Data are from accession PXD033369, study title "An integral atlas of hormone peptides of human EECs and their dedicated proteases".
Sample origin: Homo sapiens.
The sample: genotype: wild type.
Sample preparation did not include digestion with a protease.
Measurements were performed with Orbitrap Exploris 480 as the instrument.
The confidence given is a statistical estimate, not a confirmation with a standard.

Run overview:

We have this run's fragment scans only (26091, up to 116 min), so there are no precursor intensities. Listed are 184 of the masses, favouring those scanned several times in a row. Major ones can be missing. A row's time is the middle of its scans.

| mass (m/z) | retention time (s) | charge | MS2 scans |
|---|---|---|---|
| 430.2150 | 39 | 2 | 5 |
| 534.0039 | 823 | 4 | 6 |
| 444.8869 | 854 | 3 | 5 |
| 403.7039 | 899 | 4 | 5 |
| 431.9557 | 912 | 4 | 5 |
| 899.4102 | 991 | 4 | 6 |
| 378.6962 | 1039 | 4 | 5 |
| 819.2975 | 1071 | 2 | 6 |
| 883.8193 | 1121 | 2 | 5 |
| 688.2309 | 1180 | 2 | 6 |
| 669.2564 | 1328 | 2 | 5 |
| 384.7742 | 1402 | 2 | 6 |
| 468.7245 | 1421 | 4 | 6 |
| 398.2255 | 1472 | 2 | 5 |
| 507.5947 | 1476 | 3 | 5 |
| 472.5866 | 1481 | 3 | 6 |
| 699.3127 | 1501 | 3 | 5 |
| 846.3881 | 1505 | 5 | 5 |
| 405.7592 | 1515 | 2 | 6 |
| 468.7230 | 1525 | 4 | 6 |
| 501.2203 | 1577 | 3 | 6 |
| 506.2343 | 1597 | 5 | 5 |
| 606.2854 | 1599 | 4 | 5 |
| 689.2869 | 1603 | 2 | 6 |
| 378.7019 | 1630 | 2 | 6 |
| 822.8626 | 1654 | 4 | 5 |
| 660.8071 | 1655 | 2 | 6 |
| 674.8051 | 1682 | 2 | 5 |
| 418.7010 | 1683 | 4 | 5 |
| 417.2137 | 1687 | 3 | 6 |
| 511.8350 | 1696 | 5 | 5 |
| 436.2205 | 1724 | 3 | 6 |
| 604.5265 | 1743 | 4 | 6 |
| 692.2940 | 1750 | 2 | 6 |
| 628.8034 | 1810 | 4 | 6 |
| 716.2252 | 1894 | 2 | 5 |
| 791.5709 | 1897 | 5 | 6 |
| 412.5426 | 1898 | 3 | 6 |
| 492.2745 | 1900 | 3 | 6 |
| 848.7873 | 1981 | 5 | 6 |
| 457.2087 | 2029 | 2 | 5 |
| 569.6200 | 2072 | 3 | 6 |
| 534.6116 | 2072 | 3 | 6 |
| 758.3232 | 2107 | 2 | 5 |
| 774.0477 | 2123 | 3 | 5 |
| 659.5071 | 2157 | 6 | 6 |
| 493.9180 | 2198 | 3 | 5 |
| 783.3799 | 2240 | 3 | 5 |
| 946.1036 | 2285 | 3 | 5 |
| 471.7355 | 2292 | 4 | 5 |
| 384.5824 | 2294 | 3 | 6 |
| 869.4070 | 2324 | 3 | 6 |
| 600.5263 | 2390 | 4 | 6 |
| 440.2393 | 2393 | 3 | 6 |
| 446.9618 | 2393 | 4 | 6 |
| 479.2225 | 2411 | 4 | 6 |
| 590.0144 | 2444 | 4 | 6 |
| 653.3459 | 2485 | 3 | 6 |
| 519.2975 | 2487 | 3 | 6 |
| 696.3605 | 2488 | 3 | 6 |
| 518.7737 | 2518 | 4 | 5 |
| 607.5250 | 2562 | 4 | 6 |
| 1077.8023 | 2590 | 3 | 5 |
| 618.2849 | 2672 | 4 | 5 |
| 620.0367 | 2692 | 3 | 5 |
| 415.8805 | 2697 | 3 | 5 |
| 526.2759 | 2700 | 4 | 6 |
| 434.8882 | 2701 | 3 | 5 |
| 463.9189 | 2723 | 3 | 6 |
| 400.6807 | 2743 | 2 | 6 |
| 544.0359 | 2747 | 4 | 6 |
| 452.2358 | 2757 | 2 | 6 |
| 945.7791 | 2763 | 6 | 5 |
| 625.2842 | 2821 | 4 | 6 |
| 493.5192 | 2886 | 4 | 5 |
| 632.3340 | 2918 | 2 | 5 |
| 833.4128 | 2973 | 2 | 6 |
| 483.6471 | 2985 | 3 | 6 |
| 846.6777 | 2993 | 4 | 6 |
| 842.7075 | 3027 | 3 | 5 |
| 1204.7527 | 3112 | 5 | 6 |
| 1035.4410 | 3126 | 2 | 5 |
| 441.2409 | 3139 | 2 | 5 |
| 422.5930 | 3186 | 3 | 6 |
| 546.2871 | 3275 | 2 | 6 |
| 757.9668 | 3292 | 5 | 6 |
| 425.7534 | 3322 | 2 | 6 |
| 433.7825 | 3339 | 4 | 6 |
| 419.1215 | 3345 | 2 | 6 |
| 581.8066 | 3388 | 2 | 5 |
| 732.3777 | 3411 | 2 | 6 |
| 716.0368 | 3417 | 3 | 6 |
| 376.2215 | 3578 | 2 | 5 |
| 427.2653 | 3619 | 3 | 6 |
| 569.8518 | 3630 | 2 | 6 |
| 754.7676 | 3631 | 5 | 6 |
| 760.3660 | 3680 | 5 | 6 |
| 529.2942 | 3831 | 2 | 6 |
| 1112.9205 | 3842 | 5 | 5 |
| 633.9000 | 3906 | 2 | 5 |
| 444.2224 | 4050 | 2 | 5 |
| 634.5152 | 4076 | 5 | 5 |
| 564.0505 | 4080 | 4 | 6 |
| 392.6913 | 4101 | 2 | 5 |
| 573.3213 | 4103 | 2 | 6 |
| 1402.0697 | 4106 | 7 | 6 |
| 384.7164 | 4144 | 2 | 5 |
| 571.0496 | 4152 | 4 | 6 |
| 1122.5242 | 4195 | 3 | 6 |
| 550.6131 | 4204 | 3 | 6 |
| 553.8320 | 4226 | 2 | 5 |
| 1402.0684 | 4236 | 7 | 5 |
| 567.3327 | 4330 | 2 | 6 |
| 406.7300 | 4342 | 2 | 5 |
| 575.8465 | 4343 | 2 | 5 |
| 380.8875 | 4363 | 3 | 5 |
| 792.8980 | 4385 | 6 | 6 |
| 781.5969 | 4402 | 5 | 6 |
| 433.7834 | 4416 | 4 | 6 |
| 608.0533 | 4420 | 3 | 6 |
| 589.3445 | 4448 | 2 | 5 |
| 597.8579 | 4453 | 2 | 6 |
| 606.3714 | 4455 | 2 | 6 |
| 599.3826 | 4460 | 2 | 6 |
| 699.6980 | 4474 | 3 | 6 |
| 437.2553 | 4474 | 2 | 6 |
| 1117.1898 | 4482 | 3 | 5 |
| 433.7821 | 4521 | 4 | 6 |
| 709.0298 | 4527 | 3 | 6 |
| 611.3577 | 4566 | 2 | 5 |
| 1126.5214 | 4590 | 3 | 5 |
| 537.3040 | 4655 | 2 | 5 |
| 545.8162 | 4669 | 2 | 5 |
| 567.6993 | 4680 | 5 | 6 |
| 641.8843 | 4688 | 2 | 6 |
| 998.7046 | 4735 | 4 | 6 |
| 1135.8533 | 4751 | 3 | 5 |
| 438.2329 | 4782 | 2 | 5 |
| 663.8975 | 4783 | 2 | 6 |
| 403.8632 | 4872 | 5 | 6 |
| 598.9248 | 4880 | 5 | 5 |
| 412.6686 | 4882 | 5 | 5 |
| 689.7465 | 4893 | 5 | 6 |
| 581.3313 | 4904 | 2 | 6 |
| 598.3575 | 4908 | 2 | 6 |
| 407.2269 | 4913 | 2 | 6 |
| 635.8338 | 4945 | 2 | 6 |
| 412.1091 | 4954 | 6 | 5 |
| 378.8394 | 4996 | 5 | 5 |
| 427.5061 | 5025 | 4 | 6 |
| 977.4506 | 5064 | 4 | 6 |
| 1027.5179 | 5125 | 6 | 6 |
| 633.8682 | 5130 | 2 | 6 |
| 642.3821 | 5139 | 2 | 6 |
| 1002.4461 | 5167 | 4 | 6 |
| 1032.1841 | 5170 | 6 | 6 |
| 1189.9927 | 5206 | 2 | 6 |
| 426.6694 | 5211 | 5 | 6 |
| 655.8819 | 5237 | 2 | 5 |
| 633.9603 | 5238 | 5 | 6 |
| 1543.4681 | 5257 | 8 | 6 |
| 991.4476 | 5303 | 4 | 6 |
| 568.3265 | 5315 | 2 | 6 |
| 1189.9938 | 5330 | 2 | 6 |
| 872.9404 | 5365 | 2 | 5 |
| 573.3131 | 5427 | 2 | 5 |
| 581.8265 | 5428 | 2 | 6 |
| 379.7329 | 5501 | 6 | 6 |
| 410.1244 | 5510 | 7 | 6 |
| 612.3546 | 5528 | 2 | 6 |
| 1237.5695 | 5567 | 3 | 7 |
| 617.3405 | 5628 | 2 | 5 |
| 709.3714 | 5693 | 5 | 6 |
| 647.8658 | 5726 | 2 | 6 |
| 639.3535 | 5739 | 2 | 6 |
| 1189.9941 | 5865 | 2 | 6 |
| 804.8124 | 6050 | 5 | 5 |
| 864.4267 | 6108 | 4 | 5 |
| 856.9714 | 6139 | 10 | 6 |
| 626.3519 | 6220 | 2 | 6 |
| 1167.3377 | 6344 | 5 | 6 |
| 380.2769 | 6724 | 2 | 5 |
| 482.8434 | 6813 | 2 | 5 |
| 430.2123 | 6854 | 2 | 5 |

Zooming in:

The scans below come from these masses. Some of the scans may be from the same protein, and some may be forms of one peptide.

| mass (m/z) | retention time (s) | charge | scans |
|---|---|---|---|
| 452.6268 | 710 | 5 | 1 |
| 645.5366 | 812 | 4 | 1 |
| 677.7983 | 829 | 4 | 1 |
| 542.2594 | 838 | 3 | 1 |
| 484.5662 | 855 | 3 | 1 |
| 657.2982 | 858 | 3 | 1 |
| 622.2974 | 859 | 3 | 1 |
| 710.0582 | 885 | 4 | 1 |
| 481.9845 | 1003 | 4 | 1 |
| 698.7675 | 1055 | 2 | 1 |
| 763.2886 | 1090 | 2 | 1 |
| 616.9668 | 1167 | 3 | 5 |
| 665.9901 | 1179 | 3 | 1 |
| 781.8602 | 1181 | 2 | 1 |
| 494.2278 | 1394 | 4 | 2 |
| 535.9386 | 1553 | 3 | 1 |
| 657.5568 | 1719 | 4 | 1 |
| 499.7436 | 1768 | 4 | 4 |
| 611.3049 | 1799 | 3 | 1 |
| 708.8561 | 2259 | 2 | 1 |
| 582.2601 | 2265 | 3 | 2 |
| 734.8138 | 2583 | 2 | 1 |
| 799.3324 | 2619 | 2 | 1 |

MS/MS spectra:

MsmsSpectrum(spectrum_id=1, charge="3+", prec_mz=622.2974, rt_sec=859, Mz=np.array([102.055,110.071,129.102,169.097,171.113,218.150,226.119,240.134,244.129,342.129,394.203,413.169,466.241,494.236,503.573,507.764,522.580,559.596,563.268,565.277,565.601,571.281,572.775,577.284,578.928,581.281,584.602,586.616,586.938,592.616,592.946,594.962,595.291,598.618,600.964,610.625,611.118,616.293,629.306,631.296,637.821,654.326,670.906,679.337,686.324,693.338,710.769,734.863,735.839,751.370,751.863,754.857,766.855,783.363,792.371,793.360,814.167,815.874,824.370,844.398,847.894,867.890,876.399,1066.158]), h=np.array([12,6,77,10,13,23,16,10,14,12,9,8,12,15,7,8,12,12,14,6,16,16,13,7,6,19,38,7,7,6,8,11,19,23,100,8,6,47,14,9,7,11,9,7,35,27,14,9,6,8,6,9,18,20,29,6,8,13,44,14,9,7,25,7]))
Ranked matches:
1. LGEGHHRVQENQM[+15.9949]DKA [0.99]
Annotated peaks:
| m/z | ion |
|---|---|
| 218.15 | y2 |
| 686.32 | y11^2 |
| 754.86 | y12^2 |
| 783.36 | y13^2 |
| 522.58 | y13^3 |
| 847.89 | y14^2 |
| 876.40 | y15^2 |
| 584.60 | y15^3 |
| 171.11 | b2 |
| 494.24 | b5 |
| 631.30 | b6 |
| 394.20 | b7^2 |
| 507.76 | b9^2 |
| 629.31 | b11^2 |
| 693.34 | b12^2 |
| 766.86 | b13^2 |
| 824.37 | b14^2 |
| 654.33 | y11-CH4SO^2 |
| 751.37 | y13-CH4SO^2 |
| 844.40 | y15-CH4SO^2 |
| 867.89 | y15-NH3^2 |
| 466.24 | a5 |
| 600.96 | parent-CH4SO^3 |
| 616.29 | parent-H2O^3 |
| 102.06 | immonium E |
| 110.07 | immonium H |

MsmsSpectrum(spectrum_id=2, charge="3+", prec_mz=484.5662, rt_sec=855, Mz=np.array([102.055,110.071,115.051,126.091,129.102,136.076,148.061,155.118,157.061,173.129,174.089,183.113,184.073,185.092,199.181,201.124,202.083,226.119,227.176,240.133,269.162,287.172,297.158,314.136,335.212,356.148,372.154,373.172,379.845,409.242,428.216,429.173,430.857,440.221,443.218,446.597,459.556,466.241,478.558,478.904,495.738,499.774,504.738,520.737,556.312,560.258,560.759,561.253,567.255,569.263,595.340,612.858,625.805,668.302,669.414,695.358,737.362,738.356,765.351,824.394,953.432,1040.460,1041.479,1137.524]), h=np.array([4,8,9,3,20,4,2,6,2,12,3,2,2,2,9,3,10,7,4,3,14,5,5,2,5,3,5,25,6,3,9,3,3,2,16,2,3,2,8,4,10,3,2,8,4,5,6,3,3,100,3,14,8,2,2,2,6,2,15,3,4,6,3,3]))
Ranked matches:
1. GGSLPSEEKGHPQE [0.99]
Annotated peaks:
| m/z | ion |
|---|---|
| 148.06 | y1 |
| 373.17 | y3 |
| 567.26 | y5 |
| 824.39 | y7 |
| 953.43 | y8 |
| 1040.46 | y9 |
| 520.74 | y9^2 |
| 1137.52 | y10 |
| 569.26 | y10^2 |
| 625.81 | y11^2 |
| 115.05 | b2 |
| 202.08 | b3 |
| 443.22 | b9^2 |
| 356.15 | y3-NH3 |
| 560.26 | y10-H2O^2 |
| 184.07 | b3-H2O |
| 297.16 | b4-H2O |
| 174.09 | a3 |
| 478.56 | parent-H2O^3 |
| 173.13 | int SL-CO |
| 183.11 | int SL-H2O |
| 185.09 | int PS |
| 201.12 | int SL |
| 226.12 | int PQ |
| 314.14 | int PSE |
| 102.06 | immonium E |
| 110.07 | immonium H |
| 560.76 | y10-H2O^2 isotope |

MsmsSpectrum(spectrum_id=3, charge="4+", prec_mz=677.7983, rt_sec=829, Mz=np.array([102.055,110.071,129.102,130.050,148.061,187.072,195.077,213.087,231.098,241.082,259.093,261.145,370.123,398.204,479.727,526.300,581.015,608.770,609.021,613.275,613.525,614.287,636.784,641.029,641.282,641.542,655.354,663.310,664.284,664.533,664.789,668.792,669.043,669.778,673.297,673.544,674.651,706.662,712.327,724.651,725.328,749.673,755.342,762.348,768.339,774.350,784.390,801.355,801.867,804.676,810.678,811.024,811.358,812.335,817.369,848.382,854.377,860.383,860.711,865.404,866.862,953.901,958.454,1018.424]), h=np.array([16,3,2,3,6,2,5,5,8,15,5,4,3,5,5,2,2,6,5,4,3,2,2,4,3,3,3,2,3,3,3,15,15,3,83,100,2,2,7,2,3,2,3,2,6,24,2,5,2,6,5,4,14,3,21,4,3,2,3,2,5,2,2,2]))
Ranked matches:
1. EEEGENYQKGERGEDSSEEKHLE [0.99]
Annotated peaks:
| m/z | ion |
|---|---|
| 148.06 | y1 |
| 261.15 | y2 |
| 398.20 | y3 |
| 526.30 | y4 |
| 655.35 | y5 |
| 784.39 | y6 |
| 958.45 | y8 |
| 479.73 | y8^2 |
| 801.36 | y14^2 |
| 865.40 | y15^2 |
| 712.33 | y18^3 |
| 755.34 | y19^3 |
| 774.35 | y20^3 |
| 581.02 | y20^4 |
| 817.37 | y21^3 |
| 613.28 | y21^4 |
| 860.38 | y22^3 |
| 259.09 | b2 |
| 725.33 | b12^2 |
| 854.38 | b22^3 |
| 130.05 | y1-H2O |
| 241.08 | b2-H2O |
| 370.12 | b3-H2O |
| 866.86 | b15-H2O^2 |
| 953.90 | b17-H2O^2 |
| 1018.42 | b18-H2O^2 |
| 102.06 | a1 |
| 231.10 | a2 |
| 673.30 | parent-H2O^4 |
| 673.54 | parent-NH3^4 |
| 187.07 | int EG |
| 110.07 | immonium H |
| 613.53 | y21^4 isotope |
| 860.71 | y22^3 isotope |

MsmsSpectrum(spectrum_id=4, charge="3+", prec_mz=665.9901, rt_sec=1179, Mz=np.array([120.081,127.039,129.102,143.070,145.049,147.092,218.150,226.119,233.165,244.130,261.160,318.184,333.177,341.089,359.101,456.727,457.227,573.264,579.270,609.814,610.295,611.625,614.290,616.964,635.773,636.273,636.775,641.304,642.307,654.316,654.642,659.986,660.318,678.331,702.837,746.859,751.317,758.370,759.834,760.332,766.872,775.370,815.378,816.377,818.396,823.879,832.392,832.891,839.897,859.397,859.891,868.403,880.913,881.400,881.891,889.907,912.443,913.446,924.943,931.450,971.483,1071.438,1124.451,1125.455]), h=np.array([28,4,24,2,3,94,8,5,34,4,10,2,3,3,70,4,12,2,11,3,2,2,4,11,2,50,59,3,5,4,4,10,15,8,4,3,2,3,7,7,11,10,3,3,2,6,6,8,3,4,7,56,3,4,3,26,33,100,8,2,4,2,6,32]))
Against scan 1, this peptide measures about 131.08 Da heavier. Recurring here: that scan's y2. Moved by the same mass, divided by the ion's charge: that scan's b13^2 to 832.39 (b14^2 here), b14^2 to 889.91 (b15^2 here).
Ranked matches:
1. FLGEGHHRVQENQMDKA [0.99]
Annotated peaks:
| m/z | ion |
|---|---|
| 218.15 | y2 |
| 333.18 | y3 |
| 678.33 | y11^2 |
| 746.86 | y12^2 |
| 775.37 | y13^2 |
| 839.90 | y14^2 |
| 868.40 | y15^2 |
| 579.27 | y15^3 |
| 924.94 | y16^2 |
| 616.96 | y16^3 |
| 261.16 | b2 |
| 318.18 | b3 |
| 641.30 | b6 |
| 702.84 | b12^2 |
| 766.87 | b13^2 |
| 832.39 | b14^2 |
| 889.91 | b15^2 |
| 859.40 | y15-H2O^2 |
| 859.89 | y15-NH3^2 |
| 823.88 | b14-NH3^2 |
| 881.40 | b15-NH3^2 |
| 233.17 | a2 |
| 659.99 | parent-H2O^3 |
| 660.32 | parent-NH3^3 |
| 120.08 | immonium F |
| 832.89 | b14^2 isotope |

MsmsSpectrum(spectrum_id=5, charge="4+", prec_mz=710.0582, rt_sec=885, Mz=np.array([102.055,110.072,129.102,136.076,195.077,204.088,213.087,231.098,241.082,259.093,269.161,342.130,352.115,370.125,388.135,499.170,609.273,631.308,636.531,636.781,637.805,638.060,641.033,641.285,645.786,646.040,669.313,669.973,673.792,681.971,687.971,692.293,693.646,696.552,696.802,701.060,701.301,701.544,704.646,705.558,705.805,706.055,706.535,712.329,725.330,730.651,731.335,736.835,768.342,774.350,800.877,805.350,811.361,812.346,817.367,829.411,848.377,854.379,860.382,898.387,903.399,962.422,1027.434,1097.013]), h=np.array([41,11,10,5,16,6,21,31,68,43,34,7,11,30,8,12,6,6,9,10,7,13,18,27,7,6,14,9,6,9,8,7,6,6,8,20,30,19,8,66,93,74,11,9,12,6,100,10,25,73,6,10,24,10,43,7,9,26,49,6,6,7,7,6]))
Ranked matches:
1. EEEEEGENYQKGERGEDSSEEKHL [0.99]
Annotated peaks:
| m/z | ion |
|---|---|
| 269.16 | y2 |
| 829.41 | y7 |
| 736.84 | y13^2 |
| 800.88 | y14^2 |
| 631.31 | y16^3 |
| 669.31 | y17^3 |
| 712.33 | y18^3 |
| 731.34 | y19^3 |
| 774.35 | y20^3 |
| 817.37 | y21^3 |
| 860.38 | y22^3 |
| 903.40 | y23^3 |
| 259.09 | b2 |
| 388.14 | b3 |
| 241.08 | b2-H2O |
| 370.13 | b3-H2O |
| 499.17 | b4-H2O |
| 102.06 | a1 |
| 231.10 | a2 |
| 705.56 | parent-H2O^4 |
| 705.81 | parent-NH3^4 |
| 110.07 | immonium H |
| 136.08 | immonium Y |
| 706.06 | parent-NH3^4 isotope |

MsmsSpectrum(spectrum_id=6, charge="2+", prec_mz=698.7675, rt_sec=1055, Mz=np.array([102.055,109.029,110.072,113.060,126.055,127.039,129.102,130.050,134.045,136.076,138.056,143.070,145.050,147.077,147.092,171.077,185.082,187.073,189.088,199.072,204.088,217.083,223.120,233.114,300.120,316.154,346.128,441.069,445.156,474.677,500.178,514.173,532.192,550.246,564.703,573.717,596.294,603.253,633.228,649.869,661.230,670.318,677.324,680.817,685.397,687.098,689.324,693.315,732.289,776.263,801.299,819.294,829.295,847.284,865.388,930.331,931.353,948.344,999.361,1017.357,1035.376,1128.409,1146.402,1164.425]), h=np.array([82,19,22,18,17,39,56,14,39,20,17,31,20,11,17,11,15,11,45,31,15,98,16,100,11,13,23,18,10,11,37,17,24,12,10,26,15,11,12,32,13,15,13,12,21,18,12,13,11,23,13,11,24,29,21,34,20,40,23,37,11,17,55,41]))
Ranked matches:
1. SEEGEEDATSEVD [0.99]
Annotated peaks:
| m/z | ion |
|---|---|
| 134.05 | y1 |
| 233.11 | y2 |
| 550.25 | y5 |
| 217.08 | b2 |
| 346.13 | b3 |
| 532.19 | b5 |
| 661.23 | b6 |
| 776.26 | b7 |
| 847.28 | b8 |
| 948.34 | b9 |
| 1035.38 | b10 |
| 1164.43 | b11 |
| 603.25 | y6-H2O |
| 199.07 | b2-H2O |
| 514.17 | b5-H2O |
| 829.30 | b8-H2O |
| 930.33 | b9-H2O |
| 1017.36 | b10-H2O |
| 1146.40 | b11-H2O |
| 189.09 | a2 |
| 187.07 | int EG |
| 316.15 | int SEV |
| 445.16 | int EEGE |
| 102.06 | immonium E |

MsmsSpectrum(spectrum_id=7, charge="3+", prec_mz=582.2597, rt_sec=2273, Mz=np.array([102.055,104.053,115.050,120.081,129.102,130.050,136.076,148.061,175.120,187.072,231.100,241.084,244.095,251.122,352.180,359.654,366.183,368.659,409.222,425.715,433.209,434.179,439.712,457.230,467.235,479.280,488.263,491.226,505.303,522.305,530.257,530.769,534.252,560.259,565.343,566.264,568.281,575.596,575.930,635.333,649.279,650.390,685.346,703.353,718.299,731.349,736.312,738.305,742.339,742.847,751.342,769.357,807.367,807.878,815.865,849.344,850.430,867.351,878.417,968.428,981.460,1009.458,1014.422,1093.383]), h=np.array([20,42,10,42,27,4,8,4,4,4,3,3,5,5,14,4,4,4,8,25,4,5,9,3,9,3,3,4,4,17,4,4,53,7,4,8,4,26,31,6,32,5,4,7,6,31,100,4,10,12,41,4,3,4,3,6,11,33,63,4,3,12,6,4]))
Ranked matches:
1. GGEPRAYFMSDTREE [0.99]
Annotated peaks:
| m/z | ion |
|---|---|
| 148.06 | y1 |
| 433.21 | y3 |
| 534.25 | y4 |
| 649.28 | y5 |
| 736.31 | y6 |
| 368.66 | y6^2 |
| 867.35 | y7 |
| 434.18 | y7^2 |
| 1014.42 | y8 |
| 751.34 | y12^2 |
| 815.87 | y13^2 |
| 115.05 | b2 |
| 244.10 | b3 |
| 568.28 | b6 |
| 731.35 | b7 |
| 878.42 | b8 |
| 439.71 | b8^2 |
| 1009.46 | b9 |
| 130.05 | y1-H2O |
| 718.30 | y6-H2O |
| 359.65 | y6-H2O^2 |
| 849.34 | y7-H2O |
| 742.34 | y12-H2O^2 |
| 703.35 | a7 |
| 981.46 | a9 |
| 187.07 | int GE |
| 488.26 | int PRAY |
| 635.33 | int PRAYF |
| 102.06 | immonium E |
| 104.05 | immonium M |
| 120.08 | immonium F |
| 136.08 | immonium Y |
| 742.85 | y12-H2O^2 isotope |

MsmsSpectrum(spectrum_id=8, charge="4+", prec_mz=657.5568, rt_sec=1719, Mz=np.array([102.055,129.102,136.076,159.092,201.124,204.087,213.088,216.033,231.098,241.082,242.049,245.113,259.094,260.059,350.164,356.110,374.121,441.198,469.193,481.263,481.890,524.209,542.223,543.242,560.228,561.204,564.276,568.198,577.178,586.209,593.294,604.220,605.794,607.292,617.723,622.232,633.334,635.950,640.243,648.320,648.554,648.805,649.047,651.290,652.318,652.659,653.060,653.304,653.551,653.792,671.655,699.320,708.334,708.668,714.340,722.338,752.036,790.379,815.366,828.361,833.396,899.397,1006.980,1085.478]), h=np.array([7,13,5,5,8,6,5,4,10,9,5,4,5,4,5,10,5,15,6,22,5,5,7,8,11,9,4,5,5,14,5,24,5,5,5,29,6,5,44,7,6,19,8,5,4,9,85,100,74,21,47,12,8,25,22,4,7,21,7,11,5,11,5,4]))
Ranked matches:
1. EEDIQGPTKADTEKWAEGGGHSRE [0.99]
Annotated peaks:
| m/z | ion |
|---|---|
| 699.32 | y7 |
| 350.16 | y7^2 |
| 828.36 | y8 |
| 899.40 | y9 |
| 1085.48 | y10 |
| 543.24 | y10^2 |
| 607.29 | y11^2 |
| 722.34 | y13^2 |
| 481.89 | y13^3 |
| 815.37 | y15^2 |
| 1006.98 | y19^2 |
| 671.66 | y19^3 |
| 714.34 | y20^3 |
| 752.04 | y21^3 |
| 564.28 | y21^4 |
| 790.38 | y22^3 |
| 833.40 | y23^3 |
| 259.09 | b2 |
| 374.12 | b3 |
| 441.20 | y9-H2O^2 |
| 241.08 | b2-H2O |
| 356.11 | b3-H2O |
| 469.19 | b4-H2O |
| 102.06 | a1 |
| 231.10 | a2 |
| 653.06 | parent-H2O^4 |
| 653.30 | parent-NH3^4 |
| 159.09 | immonium W |
| 653.55 | parent-NH3^4 isotope |

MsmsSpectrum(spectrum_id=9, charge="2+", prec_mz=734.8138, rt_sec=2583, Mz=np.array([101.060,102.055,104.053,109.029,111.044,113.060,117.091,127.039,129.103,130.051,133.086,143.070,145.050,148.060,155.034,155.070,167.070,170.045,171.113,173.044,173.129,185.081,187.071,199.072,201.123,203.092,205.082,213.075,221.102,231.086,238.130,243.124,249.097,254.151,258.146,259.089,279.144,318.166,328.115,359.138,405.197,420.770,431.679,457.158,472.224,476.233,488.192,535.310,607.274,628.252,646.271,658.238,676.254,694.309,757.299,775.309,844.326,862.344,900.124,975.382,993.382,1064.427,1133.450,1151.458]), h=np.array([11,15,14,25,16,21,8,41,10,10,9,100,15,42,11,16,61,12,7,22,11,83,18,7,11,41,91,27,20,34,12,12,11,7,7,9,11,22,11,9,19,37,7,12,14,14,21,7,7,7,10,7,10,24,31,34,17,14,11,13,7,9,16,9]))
Ranked matches:
1. ESEESNVSMASLGE [0.99]
Annotated peaks:
| m/z | ion |
|---|---|
| 148.06 | y1 |
| 205.08 | y2 |
| 318.17 | y3 |
| 405.20 | y4 |
| 476.23 | y5 |
| 607.27 | y6 |
| 694.31 | y7 |
| 775.31 | b7 |
| 862.34 | b8 |
| 993.38 | b9 |
| 1064.43 | b10 |
| 1151.46 | b11 |
| 130.05 | y1-H2O |
| 187.07 | y2-H2O |
| 199.07 | b2-H2O |
| 328.12 | b3-H2O |
| 457.16 | b4-H2O |
| 658.24 | b6-H2O |
| 757.30 | b7-H2O |
| 844.33 | b8-H2O |
| 975.38 | b9-H2O |
| 1133.45 | b11-H2O |
| 102.06 | a1 |
| 258.15 | int SLG |
| 104.05 | immonium M |

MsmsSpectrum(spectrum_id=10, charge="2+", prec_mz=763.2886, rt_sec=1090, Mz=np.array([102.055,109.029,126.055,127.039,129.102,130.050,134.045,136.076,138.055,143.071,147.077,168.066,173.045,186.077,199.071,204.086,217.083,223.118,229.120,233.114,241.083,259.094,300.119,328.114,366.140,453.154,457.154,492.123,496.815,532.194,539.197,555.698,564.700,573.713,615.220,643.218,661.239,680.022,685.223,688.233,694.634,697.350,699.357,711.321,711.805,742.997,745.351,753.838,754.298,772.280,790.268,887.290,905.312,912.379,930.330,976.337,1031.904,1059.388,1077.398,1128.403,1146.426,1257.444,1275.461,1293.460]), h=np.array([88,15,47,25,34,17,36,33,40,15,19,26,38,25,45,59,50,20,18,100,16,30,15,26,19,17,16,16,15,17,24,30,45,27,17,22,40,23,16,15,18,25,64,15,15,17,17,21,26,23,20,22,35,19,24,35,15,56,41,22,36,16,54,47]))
Against scan 6, this peptide measures about 129.04 Da heavier. Shared peaks include that scan's y1 and y2. Shifted by that mass: that scan's b5 to 661.24 (b6 here), b6 to 790.27 (b7 here), b7 to 905.31 (b8 here), b8 to 976.34 (b9 here), b9 to 1077.40 (b10 here).
Ranked matches:
1. ESEEGEEDATSEVD [0.99]
Annotated peaks:
| m/z | ion |
|---|---|
| 134.05 | y1 |
| 233.11 | y2 |
| 217.08 | b2 |
| 532.19 | b5 |
| 661.24 | b6 |
| 790.27 | b7 |
| 905.31 | b8 |
| 976.34 | b9 |
| 1077.40 | b10 |
| 1293.46 | b12 |
| 199.07 | b2-H2O |
| 328.11 | b3-H2O |
| 457.15 | b4-H2O |
| 643.22 | b6-H2O |
| 887.29 | b8-H2O |
| 1059.39 | b10-H2O |
| 1146.43 | b11-H2O |
| 1275.46 | b12-H2O |
| 102.06 | a1 |
| 229.12 | int EV |
| 241.08 | int EE-H2O |
| 259.09 | int EE |

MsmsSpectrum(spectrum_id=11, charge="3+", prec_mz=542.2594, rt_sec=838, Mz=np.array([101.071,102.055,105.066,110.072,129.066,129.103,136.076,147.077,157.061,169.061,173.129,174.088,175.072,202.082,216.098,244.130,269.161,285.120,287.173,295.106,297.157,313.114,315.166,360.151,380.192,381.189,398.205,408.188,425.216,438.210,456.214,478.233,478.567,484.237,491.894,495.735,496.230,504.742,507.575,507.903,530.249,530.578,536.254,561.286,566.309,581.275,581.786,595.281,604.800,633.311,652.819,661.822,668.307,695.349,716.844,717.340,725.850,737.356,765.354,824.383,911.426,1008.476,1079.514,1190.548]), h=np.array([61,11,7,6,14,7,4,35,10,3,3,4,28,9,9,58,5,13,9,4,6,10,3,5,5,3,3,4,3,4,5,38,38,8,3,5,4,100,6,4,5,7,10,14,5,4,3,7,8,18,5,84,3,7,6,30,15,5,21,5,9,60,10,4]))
Ranked matches:
1. SSQGGSLPSEEKGHPQ [0.99]
Annotated peaks:
| m/z | ion |
|---|---|
| 147.08 | y1 |
| 244.13 | y2 |
| 381.19 | y3 |
| 438.21 | y4 |
| 566.31 | y5 |
| 695.35 | y6 |
| 911.43 | y8 |
| 456.21 | y8^2 |
| 1008.48 | y9 |
| 504.74 | y9^2 |
| 561.29 | y10^2 |
| 604.80 | y11^2 |
| 633.31 | y12^2 |
| 661.82 | y13^2 |
| 725.85 | y14^2 |
| 484.24 | y14^3 |
| 175.07 | b2 |
| 360.15 | b4 |
| 129.07 | y1-H2O |
| 495.74 | y9-H2O^2 |
| 496.23 | y9-NH3^2 |
| 652.82 | y13-H2O^2 |
| 716.84 | y14-H2O^2 |
| 717.34 | y14-NH3^2 |
| 157.06 | b2-H2O |
| 285.12 | b3-H2O |
| 536.25 | parent-H2O^3 |
| 202.08 | int GGS |
| 216.10 | int SQ |
| 297.16 | int EKG-H2O |
| 315.17 | int EKG |
| 101.07 | immonium Q |
| 102.06 | immonium E |
| 110.07 | immonium H |

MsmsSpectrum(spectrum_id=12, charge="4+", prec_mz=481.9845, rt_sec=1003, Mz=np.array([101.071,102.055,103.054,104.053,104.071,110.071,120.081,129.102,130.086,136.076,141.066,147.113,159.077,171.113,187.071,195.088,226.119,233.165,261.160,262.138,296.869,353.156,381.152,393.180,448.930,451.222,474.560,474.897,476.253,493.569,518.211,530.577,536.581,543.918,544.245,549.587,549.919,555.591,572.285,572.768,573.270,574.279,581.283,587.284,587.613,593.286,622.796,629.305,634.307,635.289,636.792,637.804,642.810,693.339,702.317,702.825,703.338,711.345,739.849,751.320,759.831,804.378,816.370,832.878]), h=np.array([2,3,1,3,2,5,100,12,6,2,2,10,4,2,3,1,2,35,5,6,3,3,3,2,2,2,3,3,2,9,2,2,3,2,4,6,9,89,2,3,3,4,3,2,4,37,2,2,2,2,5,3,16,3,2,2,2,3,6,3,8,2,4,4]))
Against scan 4, the neutral mass is about 71.04 Da lighter. Shared peaks include scan 4's b2. Moved by the same mass, divided by the ion's charge: that scan's y2 to 147.11 (y1 here), y3 to 262.14 (y2 here), y11^2 to 642.81 (y10^2 here), y12^2 to 711.35 (y11^2 here), y13^2 to 739.85 (y12^2 here).
Ranked matches:
1. FLGEGHHRVQENQMDK [0.99]
Annotated peaks:
| m/z | ion |
|---|---|
| 147.11 | y1 |
| 262.14 | y2 |
| 393.18 | y3 |
| 635.29 | y5 |
| 574.28 | y9^2 |
| 642.81 | y10^2 |
| 711.35 | y11^2 |
| 474.56 | y11^3 |
| 739.85 | y12^2 |
| 493.57 | y12^3 |
| 804.38 | y13^2 |
| 536.58 | y13^3 |
| 832.88 | y14^2 |
| 555.59 | y14^3 |
| 593.29 | y15^3 |
| 261.16 | b2 |
| 129.10 | y1-H2O |
| 130.09 | y1-NH3 |
| 702.83 | y11-NH3^2 |
| 572.29 | b10-H2O^2 |
| 233.17 | a2 |
| 159.08 | int GE-CO |
| 171.11 | int LG |
| 187.07 | int GE |
| 195.09 | int GH |
| 381.15 | int GEGH |
| 101.07 | immonium Q |
| 102.06 | immonium E |
| 104.05 | immonium M |
| 110.07 | immonium H |
| 120.08 | immonium F |
| 474.90 | y11^3 isotope |

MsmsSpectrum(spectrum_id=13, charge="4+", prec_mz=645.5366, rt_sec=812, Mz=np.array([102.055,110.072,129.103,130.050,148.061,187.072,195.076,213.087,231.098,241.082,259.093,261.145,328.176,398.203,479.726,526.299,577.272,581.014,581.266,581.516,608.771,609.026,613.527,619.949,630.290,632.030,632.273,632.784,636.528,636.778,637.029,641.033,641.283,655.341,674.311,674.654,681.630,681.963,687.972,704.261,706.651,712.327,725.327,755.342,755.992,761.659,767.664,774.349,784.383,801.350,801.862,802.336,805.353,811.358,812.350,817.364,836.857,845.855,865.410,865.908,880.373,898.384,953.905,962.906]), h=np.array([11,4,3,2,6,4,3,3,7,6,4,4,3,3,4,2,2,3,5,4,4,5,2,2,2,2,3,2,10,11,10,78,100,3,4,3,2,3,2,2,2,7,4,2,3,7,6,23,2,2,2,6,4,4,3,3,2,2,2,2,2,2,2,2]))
Compared with scan 3, this peptide measures about 129.05 Da lighter. Recurring here: that scan's y8^2, y14^2, y15^2, y18^3, y19^3, y20^3, y20^4 and y21^3. Moved by the same mass, divided by the ion's charge: that scan's b22^3 to 811.36 (b21^3 here).
Ranked matches:
1. EEGENYQKGERGEDSSEEKHLE [0.99]
Annotated peaks:
| m/z | ion |
|---|---|
| 148.06 | y1 |
| 261.15 | y2 |
| 398.20 | y3 |
| 526.30 | y4 |
| 655.34 | y5 |
| 328.18 | y5^2 |
| 784.38 | y6 |
| 479.73 | y8^2 |
| 801.35 | y14^2 |
| 865.41 | y15^2 |
| 577.27 | y15^3 |
| 674.31 | y17^3 |
| 712.33 | y18^3 |
| 755.34 | y19^3 |
| 774.35 | y20^3 |
| 581.01 | y20^4 |
| 817.36 | y21^3 |
| 259.09 | b2 |
| 898.38 | b16^2 |
| 962.91 | b17^2 |
| 811.36 | b21^3 |
| 130.05 | y1-H2O |
| 241.08 | b2-H2O |
| 704.26 | b6-H2O |
| 802.34 | b14-H2O^2 |
| 845.86 | b15-H2O^2 |
| 102.06 | a1 |
| 231.10 | a2 |
| 641.03 | parent-H2O^4 |
| 641.28 | parent-NH3^4 |
| 187.07 | int EG |
| 110.07 | immonium H |
| 581.27 | y20^4 isotope |
| 581.52 | y20^4 2nd isotope |
| 865.91 | y15^2 isotope |

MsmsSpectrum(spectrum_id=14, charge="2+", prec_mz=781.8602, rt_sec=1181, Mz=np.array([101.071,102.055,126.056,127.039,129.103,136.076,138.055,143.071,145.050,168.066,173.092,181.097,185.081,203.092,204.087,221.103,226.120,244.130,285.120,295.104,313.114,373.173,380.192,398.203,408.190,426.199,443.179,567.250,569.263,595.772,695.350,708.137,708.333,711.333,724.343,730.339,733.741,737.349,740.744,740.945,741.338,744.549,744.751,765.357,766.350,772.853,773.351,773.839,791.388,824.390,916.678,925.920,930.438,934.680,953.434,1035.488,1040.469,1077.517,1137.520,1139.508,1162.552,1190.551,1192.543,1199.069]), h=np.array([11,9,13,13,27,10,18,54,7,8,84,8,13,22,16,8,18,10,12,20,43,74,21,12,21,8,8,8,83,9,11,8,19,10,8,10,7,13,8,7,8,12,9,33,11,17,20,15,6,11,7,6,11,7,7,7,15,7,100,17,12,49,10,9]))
Compared with scan 2, this peptide measures about 111.03 Da heavier. Recurring here: scan 2's y3, y5, y7, y8, y9, y10 and y10^2. Moved by the same mass: scan 2's b3 to 313.11 (b4 here).
Ranked matches:
1. [-17.0265]-QGGSLPSEEKGHPQE [0.99]
Annotated peaks:
| m/z | ion |
|---|---|
| 373.17 | y3 |
| 567.25 | y5 |
| 695.35 | y6 |
| 824.39 | y7 |
| 953.43 | y8 |
| 1040.47 | y9 |
| 1137.52 | y10 |
| 569.26 | y10^2 |
| 313.11 | b4 |
| 426.20 | b5 |
| 1190.55 | b12 |
| 595.77 | b12^2 |
| 708.33 | b14^2 |
| 295.10 | b4-H2O |
| 408.19 | b5-H2O |
| 285.12 | a4 |
| 398.20 | a5 |
| 1162.55 | a12 |
| 772.85 | parent-H2O^2 |
| 773.35 | parent-NH3^2 |
| 226.12 | int PQ |
| 443.18 | int PSEE |
| 101.07 | immonium Q |
| 102.06 | immonium E |

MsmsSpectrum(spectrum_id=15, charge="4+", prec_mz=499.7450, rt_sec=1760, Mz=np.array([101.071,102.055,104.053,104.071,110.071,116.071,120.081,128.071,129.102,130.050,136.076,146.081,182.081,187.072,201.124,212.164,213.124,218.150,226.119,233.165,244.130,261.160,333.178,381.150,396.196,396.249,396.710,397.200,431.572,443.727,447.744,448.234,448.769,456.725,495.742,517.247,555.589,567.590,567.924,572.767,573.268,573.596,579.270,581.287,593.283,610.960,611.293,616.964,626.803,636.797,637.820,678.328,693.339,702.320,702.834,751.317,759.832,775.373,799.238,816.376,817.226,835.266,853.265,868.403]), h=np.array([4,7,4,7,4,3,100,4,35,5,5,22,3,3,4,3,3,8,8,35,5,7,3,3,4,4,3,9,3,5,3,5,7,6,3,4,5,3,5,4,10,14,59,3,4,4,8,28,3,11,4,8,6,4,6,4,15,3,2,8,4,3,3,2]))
The same neutral mass as scan 4, at another charge, but 10 min later. Recurring here: scan 4's b12^2, y2, y3, y11^2, y13^2, y15^2, y15^3 and y16^3.
Ranked matches:
1. FLGEGHHRVQENQMDKA [0.90]
Annotated peaks:
| m/z | ion |
|---|---|
| 218.15 | y2 |
| 333.18 | y3 |
| 678.33 | y11^2 |
| 775.37 | y13^2 |
| 517.25 | y13^3 |
| 868.40 | y15^2 |
| 579.27 | y15^3 |
| 616.96 | y16^3 |
| 261.16 | b2 |
| 702.83 | b12^2 |
| 201.12 | y2-NH3 |
| 233.17 | a2 |
| 187.07 | int GE |
| 244.13 | int DK |
| 381.15 | int GEGH |
| 101.07 | immonium Q |
| 102.06 | immonium E |
| 104.05 | immonium M |
| 110.07 | immonium H |
| 120.08 | immonium F |

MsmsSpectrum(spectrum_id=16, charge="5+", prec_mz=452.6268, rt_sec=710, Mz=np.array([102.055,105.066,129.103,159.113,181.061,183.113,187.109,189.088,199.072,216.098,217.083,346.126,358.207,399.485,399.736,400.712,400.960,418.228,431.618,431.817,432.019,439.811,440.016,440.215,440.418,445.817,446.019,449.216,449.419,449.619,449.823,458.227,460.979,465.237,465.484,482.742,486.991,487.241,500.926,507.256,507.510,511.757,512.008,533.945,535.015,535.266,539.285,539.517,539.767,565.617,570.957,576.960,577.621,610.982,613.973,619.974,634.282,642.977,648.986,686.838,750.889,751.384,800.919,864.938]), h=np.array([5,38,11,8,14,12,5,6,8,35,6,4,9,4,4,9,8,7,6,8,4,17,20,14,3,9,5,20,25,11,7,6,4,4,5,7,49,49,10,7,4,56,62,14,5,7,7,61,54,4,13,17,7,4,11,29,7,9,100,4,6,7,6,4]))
Ranked matches:
1. SQVSEEVKTRHSEKSQRED [0.90]
Annotated peaks:
| m/z | ion |
|---|---|
| 634.28 | y5 |
| 686.84 | y11^2 |
| 458.23 | y11^3 |
| 750.89 | y12^2 |
| 500.93 | y12^3 |
| 533.95 | y13^3 |
| 864.94 | y14^2 |
| 576.96 | y14^3 |
| 619.97 | y15^3 |
| 648.99 | y16^3 |
| 216.10 | b2 |
| 199.07 | b2-NH3 |
| 449.22 | parent-NH3^5 |
| 346.13 | int SEE |
| 102.06 | immonium E |
| 449.42 | parent-NH3^5 isotope |
| 449.62 | parent-NH3^5 2nd isotope |
| 449.82 | parent-NH3^5 3rd isotope |
| 751.38 | y12^2 isotope |

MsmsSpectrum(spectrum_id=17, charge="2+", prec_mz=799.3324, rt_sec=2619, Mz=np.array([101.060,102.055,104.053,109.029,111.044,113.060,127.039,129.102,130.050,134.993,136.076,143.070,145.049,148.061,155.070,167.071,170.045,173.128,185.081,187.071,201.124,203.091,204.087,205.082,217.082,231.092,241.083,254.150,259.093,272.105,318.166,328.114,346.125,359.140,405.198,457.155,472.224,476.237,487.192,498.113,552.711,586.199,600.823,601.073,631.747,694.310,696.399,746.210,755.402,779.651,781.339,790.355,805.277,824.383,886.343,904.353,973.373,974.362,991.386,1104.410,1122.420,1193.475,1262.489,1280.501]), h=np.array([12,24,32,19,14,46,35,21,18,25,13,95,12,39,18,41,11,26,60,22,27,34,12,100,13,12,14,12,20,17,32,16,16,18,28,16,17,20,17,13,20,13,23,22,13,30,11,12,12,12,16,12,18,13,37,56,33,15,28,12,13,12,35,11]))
Compared with scan 9, the neutral mass is about 129.04 Da heavier. Recurring here: scan 9's y1, y2, y3, y4, y5 and y7. Moved by the same mass: that scan's b7 to 904.35 (b8 here), b8 to 991.39 (b9 here), b9 to 1122.42 (b10 here), b11 to 1280.50 (b12 here).
Ranked matches:
1. EESEESNVSMASLGE [0.99]
Annotated peaks:
| m/z | ion |
|---|---|
| 148.06 | y1 |
| 205.08 | y2 |
| 318.17 | y3 |
| 405.20 | y4 |
| 476.24 | y5 |
| 694.31 | y7 |
| 259.09 | b2 |
| 346.13 | b3 |
| 904.35 | b8 |
| 991.39 | b9 |
| 1122.42 | b10 |
| 1280.50 | b12 |
| 130.05 | y1-H2O |
| 187.07 | y2-H2O |
| 241.08 | b2-H2O |
| 328.11 | b3-H2O |
| 457.16 | b4-H2O |
| 586.20 | b5-H2O |
| 886.34 | b8-H2O |
| 973.37 | b9-H2O |
| 974.36 | b9-NH3 |
| 1104.41 | b10-H2O |
| 1262.49 | b12-H2O |
| 102.06 | a1 |
| 173.13 | int SL-CO |
| 201.12 | int SL |
| 217.08 | int ES |
| 104.05 | immonium M |

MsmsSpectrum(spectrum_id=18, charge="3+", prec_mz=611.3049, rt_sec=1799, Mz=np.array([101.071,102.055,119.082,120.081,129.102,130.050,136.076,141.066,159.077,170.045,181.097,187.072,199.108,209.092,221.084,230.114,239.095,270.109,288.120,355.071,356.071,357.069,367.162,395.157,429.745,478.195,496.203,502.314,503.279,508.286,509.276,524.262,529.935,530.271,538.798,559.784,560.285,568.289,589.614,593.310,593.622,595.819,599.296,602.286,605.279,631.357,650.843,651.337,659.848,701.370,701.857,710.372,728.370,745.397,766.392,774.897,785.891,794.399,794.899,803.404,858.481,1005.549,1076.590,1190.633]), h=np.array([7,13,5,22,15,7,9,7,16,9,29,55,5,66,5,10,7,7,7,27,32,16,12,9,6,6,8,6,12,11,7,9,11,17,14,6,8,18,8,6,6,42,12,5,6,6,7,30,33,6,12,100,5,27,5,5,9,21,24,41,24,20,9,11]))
Ranked matches:
1. EPGETQNAFLNERKQA [0.99]
Annotated peaks:
| m/z | ion |
|---|---|
| 502.31 | y4 |
| 631.36 | y5 |
| 745.40 | y6 |
| 858.48 | y7 |
| 429.75 | y7^2 |
| 1005.55 | y8 |
| 503.28 | y8^2 |
| 1076.59 | y9 |
| 538.80 | y9^2 |
| 1190.63 | y10 |
| 595.82 | y10^2 |
| 659.85 | y11^2 |
| 710.37 | y12^2 |
| 774.90 | y13^2 |
| 803.40 | y14^2 |
| 568.29 | y15^3 |
| 728.37 | y6-NH3 |
| 650.84 | y11-H2O^2 |
| 651.34 | y11-NH3^2 |
| 701.37 | y12-H2O^2 |
| 701.86 | y12-NH3^2 |
| 794.40 | y14-H2O^2 |
| 794.90 | y14-NH3^2 |
| 209.09 | b2-H2O |
| 395.16 | b4-H2O |
| 496.20 | b5-H2O |
| 102.06 | a1 |
| 199.11 | a2 |
| 159.08 | int GE-CO |
| 187.07 | int GE |
| 230.11 | int TQ |
| 270.11 | int GET-H2O |
| 288.12 | int GET |
| 101.07 | immonium Q |
| 120.08 | immonium F |

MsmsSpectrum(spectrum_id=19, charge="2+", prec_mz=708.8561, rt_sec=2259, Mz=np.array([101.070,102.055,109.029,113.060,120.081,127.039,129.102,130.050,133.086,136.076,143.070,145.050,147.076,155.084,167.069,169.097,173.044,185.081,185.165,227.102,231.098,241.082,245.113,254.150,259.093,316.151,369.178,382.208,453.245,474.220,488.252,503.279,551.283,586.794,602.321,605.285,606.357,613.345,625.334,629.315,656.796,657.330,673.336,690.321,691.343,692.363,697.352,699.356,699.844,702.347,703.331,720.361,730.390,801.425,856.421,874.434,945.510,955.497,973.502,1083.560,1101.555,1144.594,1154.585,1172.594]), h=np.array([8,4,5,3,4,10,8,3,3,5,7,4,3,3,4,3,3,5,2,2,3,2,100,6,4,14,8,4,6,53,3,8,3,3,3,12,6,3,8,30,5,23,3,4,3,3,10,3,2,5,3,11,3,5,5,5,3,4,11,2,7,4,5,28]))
Ranked matches:
1. EEIKGYPGVQAPE [0.99]
Annotated peaks:
| m/z | ion |
|---|---|
| 245.11 | y2 |
| 316.15 | y3 |
| 697.35 | y7 |
| 259.09 | b2 |
| 720.36 | b6 |
| 874.43 | b8 |
| 973.50 | b9 |
| 1101.56 | b10 |
| 551.28 | b10^2 |
| 1172.59 | b11 |
| 130.05 | y1-H2O |
| 227.10 | y2-H2O |
| 241.08 | b2-H2O |
| 702.35 | b6-H2O |
| 703.33 | b6-NH3 |
| 856.42 | b8-H2O |
| 955.50 | b9-H2O |
| 1154.59 | b11-H2O |
| 102.06 | a1 |
| 231.10 | a2 |
| 692.36 | a6 |
| 945.51 | a9 |
| 1144.59 | a11 |
| 699.84 | parent-H2O^2 |
| 169.10 | int AP |
| 254.15 | int PGV |
| 382.21 | int PGVQ |
| 453.25 | int PGVQA |
| 101.07 | immonium Q |
| 136.08 | immonium Y |

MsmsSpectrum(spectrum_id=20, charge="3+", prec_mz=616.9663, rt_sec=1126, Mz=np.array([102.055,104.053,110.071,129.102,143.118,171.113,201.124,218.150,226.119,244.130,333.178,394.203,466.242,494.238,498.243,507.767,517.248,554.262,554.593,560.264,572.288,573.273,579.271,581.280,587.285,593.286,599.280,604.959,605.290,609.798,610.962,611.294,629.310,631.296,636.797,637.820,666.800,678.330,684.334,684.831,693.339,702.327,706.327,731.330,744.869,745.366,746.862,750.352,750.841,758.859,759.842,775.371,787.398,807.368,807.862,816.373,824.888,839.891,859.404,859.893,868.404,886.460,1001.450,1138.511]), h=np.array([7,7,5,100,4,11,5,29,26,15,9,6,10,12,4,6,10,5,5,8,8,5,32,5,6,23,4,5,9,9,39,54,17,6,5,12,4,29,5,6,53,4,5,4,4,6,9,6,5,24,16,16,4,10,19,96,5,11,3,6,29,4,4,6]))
Against scan 1, this peptide measures about 15.99 Da lighter. The peaks in common include scan 1's b2, b5, b6, b7^2, b9^2, b11^2, b12^2 and y2. Moved by the same mass, divided by the ion's charge: that scan's b13^2 to 758.86, b14^2 to 816.37, y11^2 to 678.33, y12^2 to 746.86, y13^2 to 775.37.
Ranked matches:
1. LGEGHHRVQENQMDKA [0.99]
Annotated peaks:
| m/z | ion |
|---|---|
| 218.15 | y2 |
| 333.18 | y3 |
| 706.33 | y6 |
| 609.80 | y10^2 |
| 678.33 | y11^2 |
| 746.86 | y12^2 |
| 775.37 | y13^2 |
| 517.25 | y13^3 |
| 839.89 | y14^2 |
| 560.26 | y14^3 |
| 868.40 | y15^2 |
| 579.27 | y15^3 |
| 171.11 | b2 |
| 494.24 | b5 |
| 631.30 | b6 |
| 787.40 | b7 |
| 394.20 | b7^2 |
| 886.46 | b8 |
| 507.77 | b9^2 |
| 572.29 | b10^2 |
| 629.31 | b11^2 |
| 693.34 | b12^2 |
| 758.86 | b13^2 |
| 816.37 | b14^2 |
| 201.12 | y2-NH3 |
| 859.40 | y15-H2O^2 |
| 859.89 | y15-NH3^2 |
| 684.33 | b12-H2O^2 |
| 684.83 | b12-NH3^2 |
| 750.35 | b13-NH3^2 |
| 807.37 | b14-H2O^2 |
| 807.86 | b14-NH3^2 |
| 143.12 | a2 |
| 466.24 | a5 |
| 610.96 | parent-H2O^3 |
| 611.29 | parent-NH3^3 |
| 244.13 | int DK |
| 102.06 | immonium E |
| 104.05 | immonium M |
| 110.07 | immonium H |

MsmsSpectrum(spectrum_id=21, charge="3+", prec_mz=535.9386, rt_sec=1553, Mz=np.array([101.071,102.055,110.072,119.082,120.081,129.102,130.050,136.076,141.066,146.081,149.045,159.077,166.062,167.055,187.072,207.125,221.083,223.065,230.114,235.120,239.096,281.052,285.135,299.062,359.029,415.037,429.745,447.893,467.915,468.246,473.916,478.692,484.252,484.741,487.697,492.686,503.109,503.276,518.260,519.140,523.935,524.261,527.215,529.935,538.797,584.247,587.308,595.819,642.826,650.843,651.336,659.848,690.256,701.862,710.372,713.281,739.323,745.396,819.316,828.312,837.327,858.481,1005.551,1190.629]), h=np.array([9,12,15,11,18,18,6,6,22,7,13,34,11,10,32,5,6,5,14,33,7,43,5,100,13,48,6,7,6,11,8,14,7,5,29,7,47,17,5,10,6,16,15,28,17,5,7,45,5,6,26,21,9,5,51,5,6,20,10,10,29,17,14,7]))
Against scan 18, this peptide measures about 226.10 Da lighter. The peaks in common include that scan's y7^2, y8, y8^2, y9^2, y10, y10^2, y11^2 and y12^2.
Ranked matches:
1. GETQNAFLNERKQA [0.99]
Annotated peaks:
| m/z | ion |
|---|---|
| 745.40 | y6 |
| 858.48 | y7 |
| 429.75 | y7^2 |
| 1005.55 | y8 |
| 503.28 | y8^2 |
| 538.80 | y9^2 |
| 1190.63 | y10 |
| 595.82 | y10^2 |
| 659.85 | y11^2 |
| 710.37 | y12^2 |
| 473.92 | y12^3 |
| 187.07 | b2 |
| 587.31 | y10-NH3^2 |
| 650.84 | y11-H2O^2 |
| 651.34 | y11-NH3^2 |
| 701.86 | y12-NH3^2 |
| 159.08 | a2 |
| 529.94 | parent-H2O^3 |
| 101.07 | immonium Q |
| 102.06 | immonium E |
| 120.08 | immonium F |

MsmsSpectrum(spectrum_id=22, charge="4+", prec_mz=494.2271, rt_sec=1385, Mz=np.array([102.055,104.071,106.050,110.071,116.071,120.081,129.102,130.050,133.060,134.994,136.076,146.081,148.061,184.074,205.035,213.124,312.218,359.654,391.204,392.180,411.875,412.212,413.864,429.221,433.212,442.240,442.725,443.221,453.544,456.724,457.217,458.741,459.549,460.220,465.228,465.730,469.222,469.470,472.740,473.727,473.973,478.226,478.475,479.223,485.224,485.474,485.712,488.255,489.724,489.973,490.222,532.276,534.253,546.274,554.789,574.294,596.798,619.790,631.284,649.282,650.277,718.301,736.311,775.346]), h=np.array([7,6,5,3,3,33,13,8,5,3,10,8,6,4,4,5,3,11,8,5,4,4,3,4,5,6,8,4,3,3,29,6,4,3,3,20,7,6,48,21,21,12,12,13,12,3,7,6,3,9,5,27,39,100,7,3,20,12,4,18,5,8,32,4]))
Against scan 7, the neutral mass is about 229.12 Da heavier. The peaks in common include scan 7's y1, y4, y5 and y6.
Ranked matches:
1. GRGGEPRAYFM[+15.9949]SDTREE [0.99]
Annotated peaks:
| m/z | ion |
|---|---|
| 148.06 | y1 |
| 534.25 | y4 |
| 649.28 | y5 |
| 736.31 | y6 |
| 457.22 | b5 |
| 391.20 | b8^2 |
| 472.74 | b9^2 |
| 546.27 | b10^2 |
| 619.79 | b11^2 |
| 130.05 | y1-H2O |
| 718.30 | y6-H2O |
| 359.65 | y6-H2O^2 |
| 429.22 | a5 |
| 478.23 | parent-CH4SO^4 |
| 489.72 | parent-H2O^4 |
| 489.97 | parent-NH3^4 |
| 102.06 | immonium E |
| 120.08 | immonium F |
| 136.08 | immonium Y |
| 478.48 | parent-CH4SO^4 isotope |
| 490.22 | parent-NH3^4 isotope |

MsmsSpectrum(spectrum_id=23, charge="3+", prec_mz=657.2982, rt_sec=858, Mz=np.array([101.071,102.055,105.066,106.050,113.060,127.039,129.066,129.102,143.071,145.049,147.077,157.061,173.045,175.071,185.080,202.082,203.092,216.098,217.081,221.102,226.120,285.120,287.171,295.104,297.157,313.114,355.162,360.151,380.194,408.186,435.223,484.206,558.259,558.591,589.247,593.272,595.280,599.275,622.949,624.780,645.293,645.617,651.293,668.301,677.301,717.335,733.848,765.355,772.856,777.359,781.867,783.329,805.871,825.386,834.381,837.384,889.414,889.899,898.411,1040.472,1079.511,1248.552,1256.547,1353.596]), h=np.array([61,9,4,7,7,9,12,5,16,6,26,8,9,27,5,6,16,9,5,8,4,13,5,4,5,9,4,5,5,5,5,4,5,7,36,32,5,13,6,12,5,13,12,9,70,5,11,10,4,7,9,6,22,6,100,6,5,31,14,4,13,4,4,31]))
Compared with scan 11, this peptide measures about 345.12 Da heavier. Shared peaks include that scan's b2 and b4. Shifted by that mass: that scan's y2 to 589.25 (y5 here), y4 to 783.33 (y7 here), y6 to 1040.47 (y9 here), y8 to 1256.55 (y11 here), y9 to 1353.60 (y12 here).
Ranked matches:
1. SSQGGSLPSEEKGHPQEES [0.99]
Annotated peaks:
| m/z | ion |
|---|---|
| 106.05 | y1 |
| 589.25 | y5 |
| 783.33 | y7 |
| 1040.47 | y9 |
| 1256.55 | y11 |
| 1353.60 | y12 |
| 677.30 | y12^2 |
| 733.85 | y13^2 |
| 777.36 | y14^2 |
| 805.87 | y15^2 |
| 834.38 | y16^2 |
| 898.41 | y17^2 |
| 175.07 | b2 |
| 360.15 | b4 |
| 217.08 | y2-H2O |
| 668.30 | y12-H2O^2 |
| 889.90 | y17-NH3^2 |
| 157.06 | b2-H2O |
| 285.12 | b3-H2O |
| 599.28 | b7-H2O |
| 147.08 | a2 |
| 651.29 | parent-H2O^3 |
| 202.08 | int GGS |
| 216.10 | int SQ |
| 226.12 | int PQ |
| 355.16 | int PQE |
| 484.21 | int PQEE |
| 101.07 | immonium Q |
| 102.06 | immonium E |

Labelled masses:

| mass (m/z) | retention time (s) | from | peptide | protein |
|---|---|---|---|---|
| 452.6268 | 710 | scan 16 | SQVSEEVKTRHSEKSQRED | CHGB |
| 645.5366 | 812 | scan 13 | EEGENYQKGERGEDSSEEKHLE | CHGB |
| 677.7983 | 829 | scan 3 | EEEGENYQKGERGEDSSEEKHLE | CHGB |
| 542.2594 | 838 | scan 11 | SSQGGSLPSEEKGHPQ | CHGB |
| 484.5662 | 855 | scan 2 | GGSLPSEEKGHPQE | CHGB |
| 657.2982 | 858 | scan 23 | SSQGGSLPSEEKGHPQEES | CHGB |
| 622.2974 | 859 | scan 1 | LGEGHHRVQENQM[+15.9949]DKA | CHGB |
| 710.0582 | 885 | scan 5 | EEEEEGENYQKGERGEDSSEEKHL | CHGB |
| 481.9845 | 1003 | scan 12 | FLGEGHHRVQENQMDK | CHGB |
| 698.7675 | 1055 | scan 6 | SEEGEEDATSEVD | CHGB |
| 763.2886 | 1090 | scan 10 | ESEEGEEDATSEVD | CHGB |
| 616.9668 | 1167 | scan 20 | LGEGHHRVQENQMDKA | CHGB |
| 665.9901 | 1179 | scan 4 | FLGEGHHRVQENQMDKA | CHGB |
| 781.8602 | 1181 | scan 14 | [-17.0265]-QGGSLPSEEKGHPQE | CHGB |
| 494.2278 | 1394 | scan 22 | GRGGEPRAYFM[+15.9949]SDTREE | CHGB |
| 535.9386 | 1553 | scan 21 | GETQNAFLNERKQA | CHGB |
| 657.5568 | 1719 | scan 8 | EEDIQGPTKADTEKWAEGGGHSRE | CHGB |
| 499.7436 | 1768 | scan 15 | FLGEGHHRVQENQMDKA | CHGB |
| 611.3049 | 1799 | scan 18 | EPGETQNAFLNERKQA | CHGB |
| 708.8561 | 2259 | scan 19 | EEIKGYPGVQAPE | CHGB |
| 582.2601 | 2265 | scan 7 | GGEPRAYFMSDTREE | CHGB |
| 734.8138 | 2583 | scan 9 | ESEESNVSMASLGE | CHGB |
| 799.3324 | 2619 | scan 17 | EESEESNVSMASLGE | CHGB |

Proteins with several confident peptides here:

- Scans 1, 2, 3, 4, 5, 6, 7, 8, 9, 10, 11, 12, 13, 14, 15, 16, 17, 18, 19, 20, 21, 22 and 23: 21 peptides of Secretogranin-1 (CHGB, P05060). These scans cover residues 109-132, 146-205, 262-275, 293-323, 343-355, 421-437 and 440-456 of its 677 residues.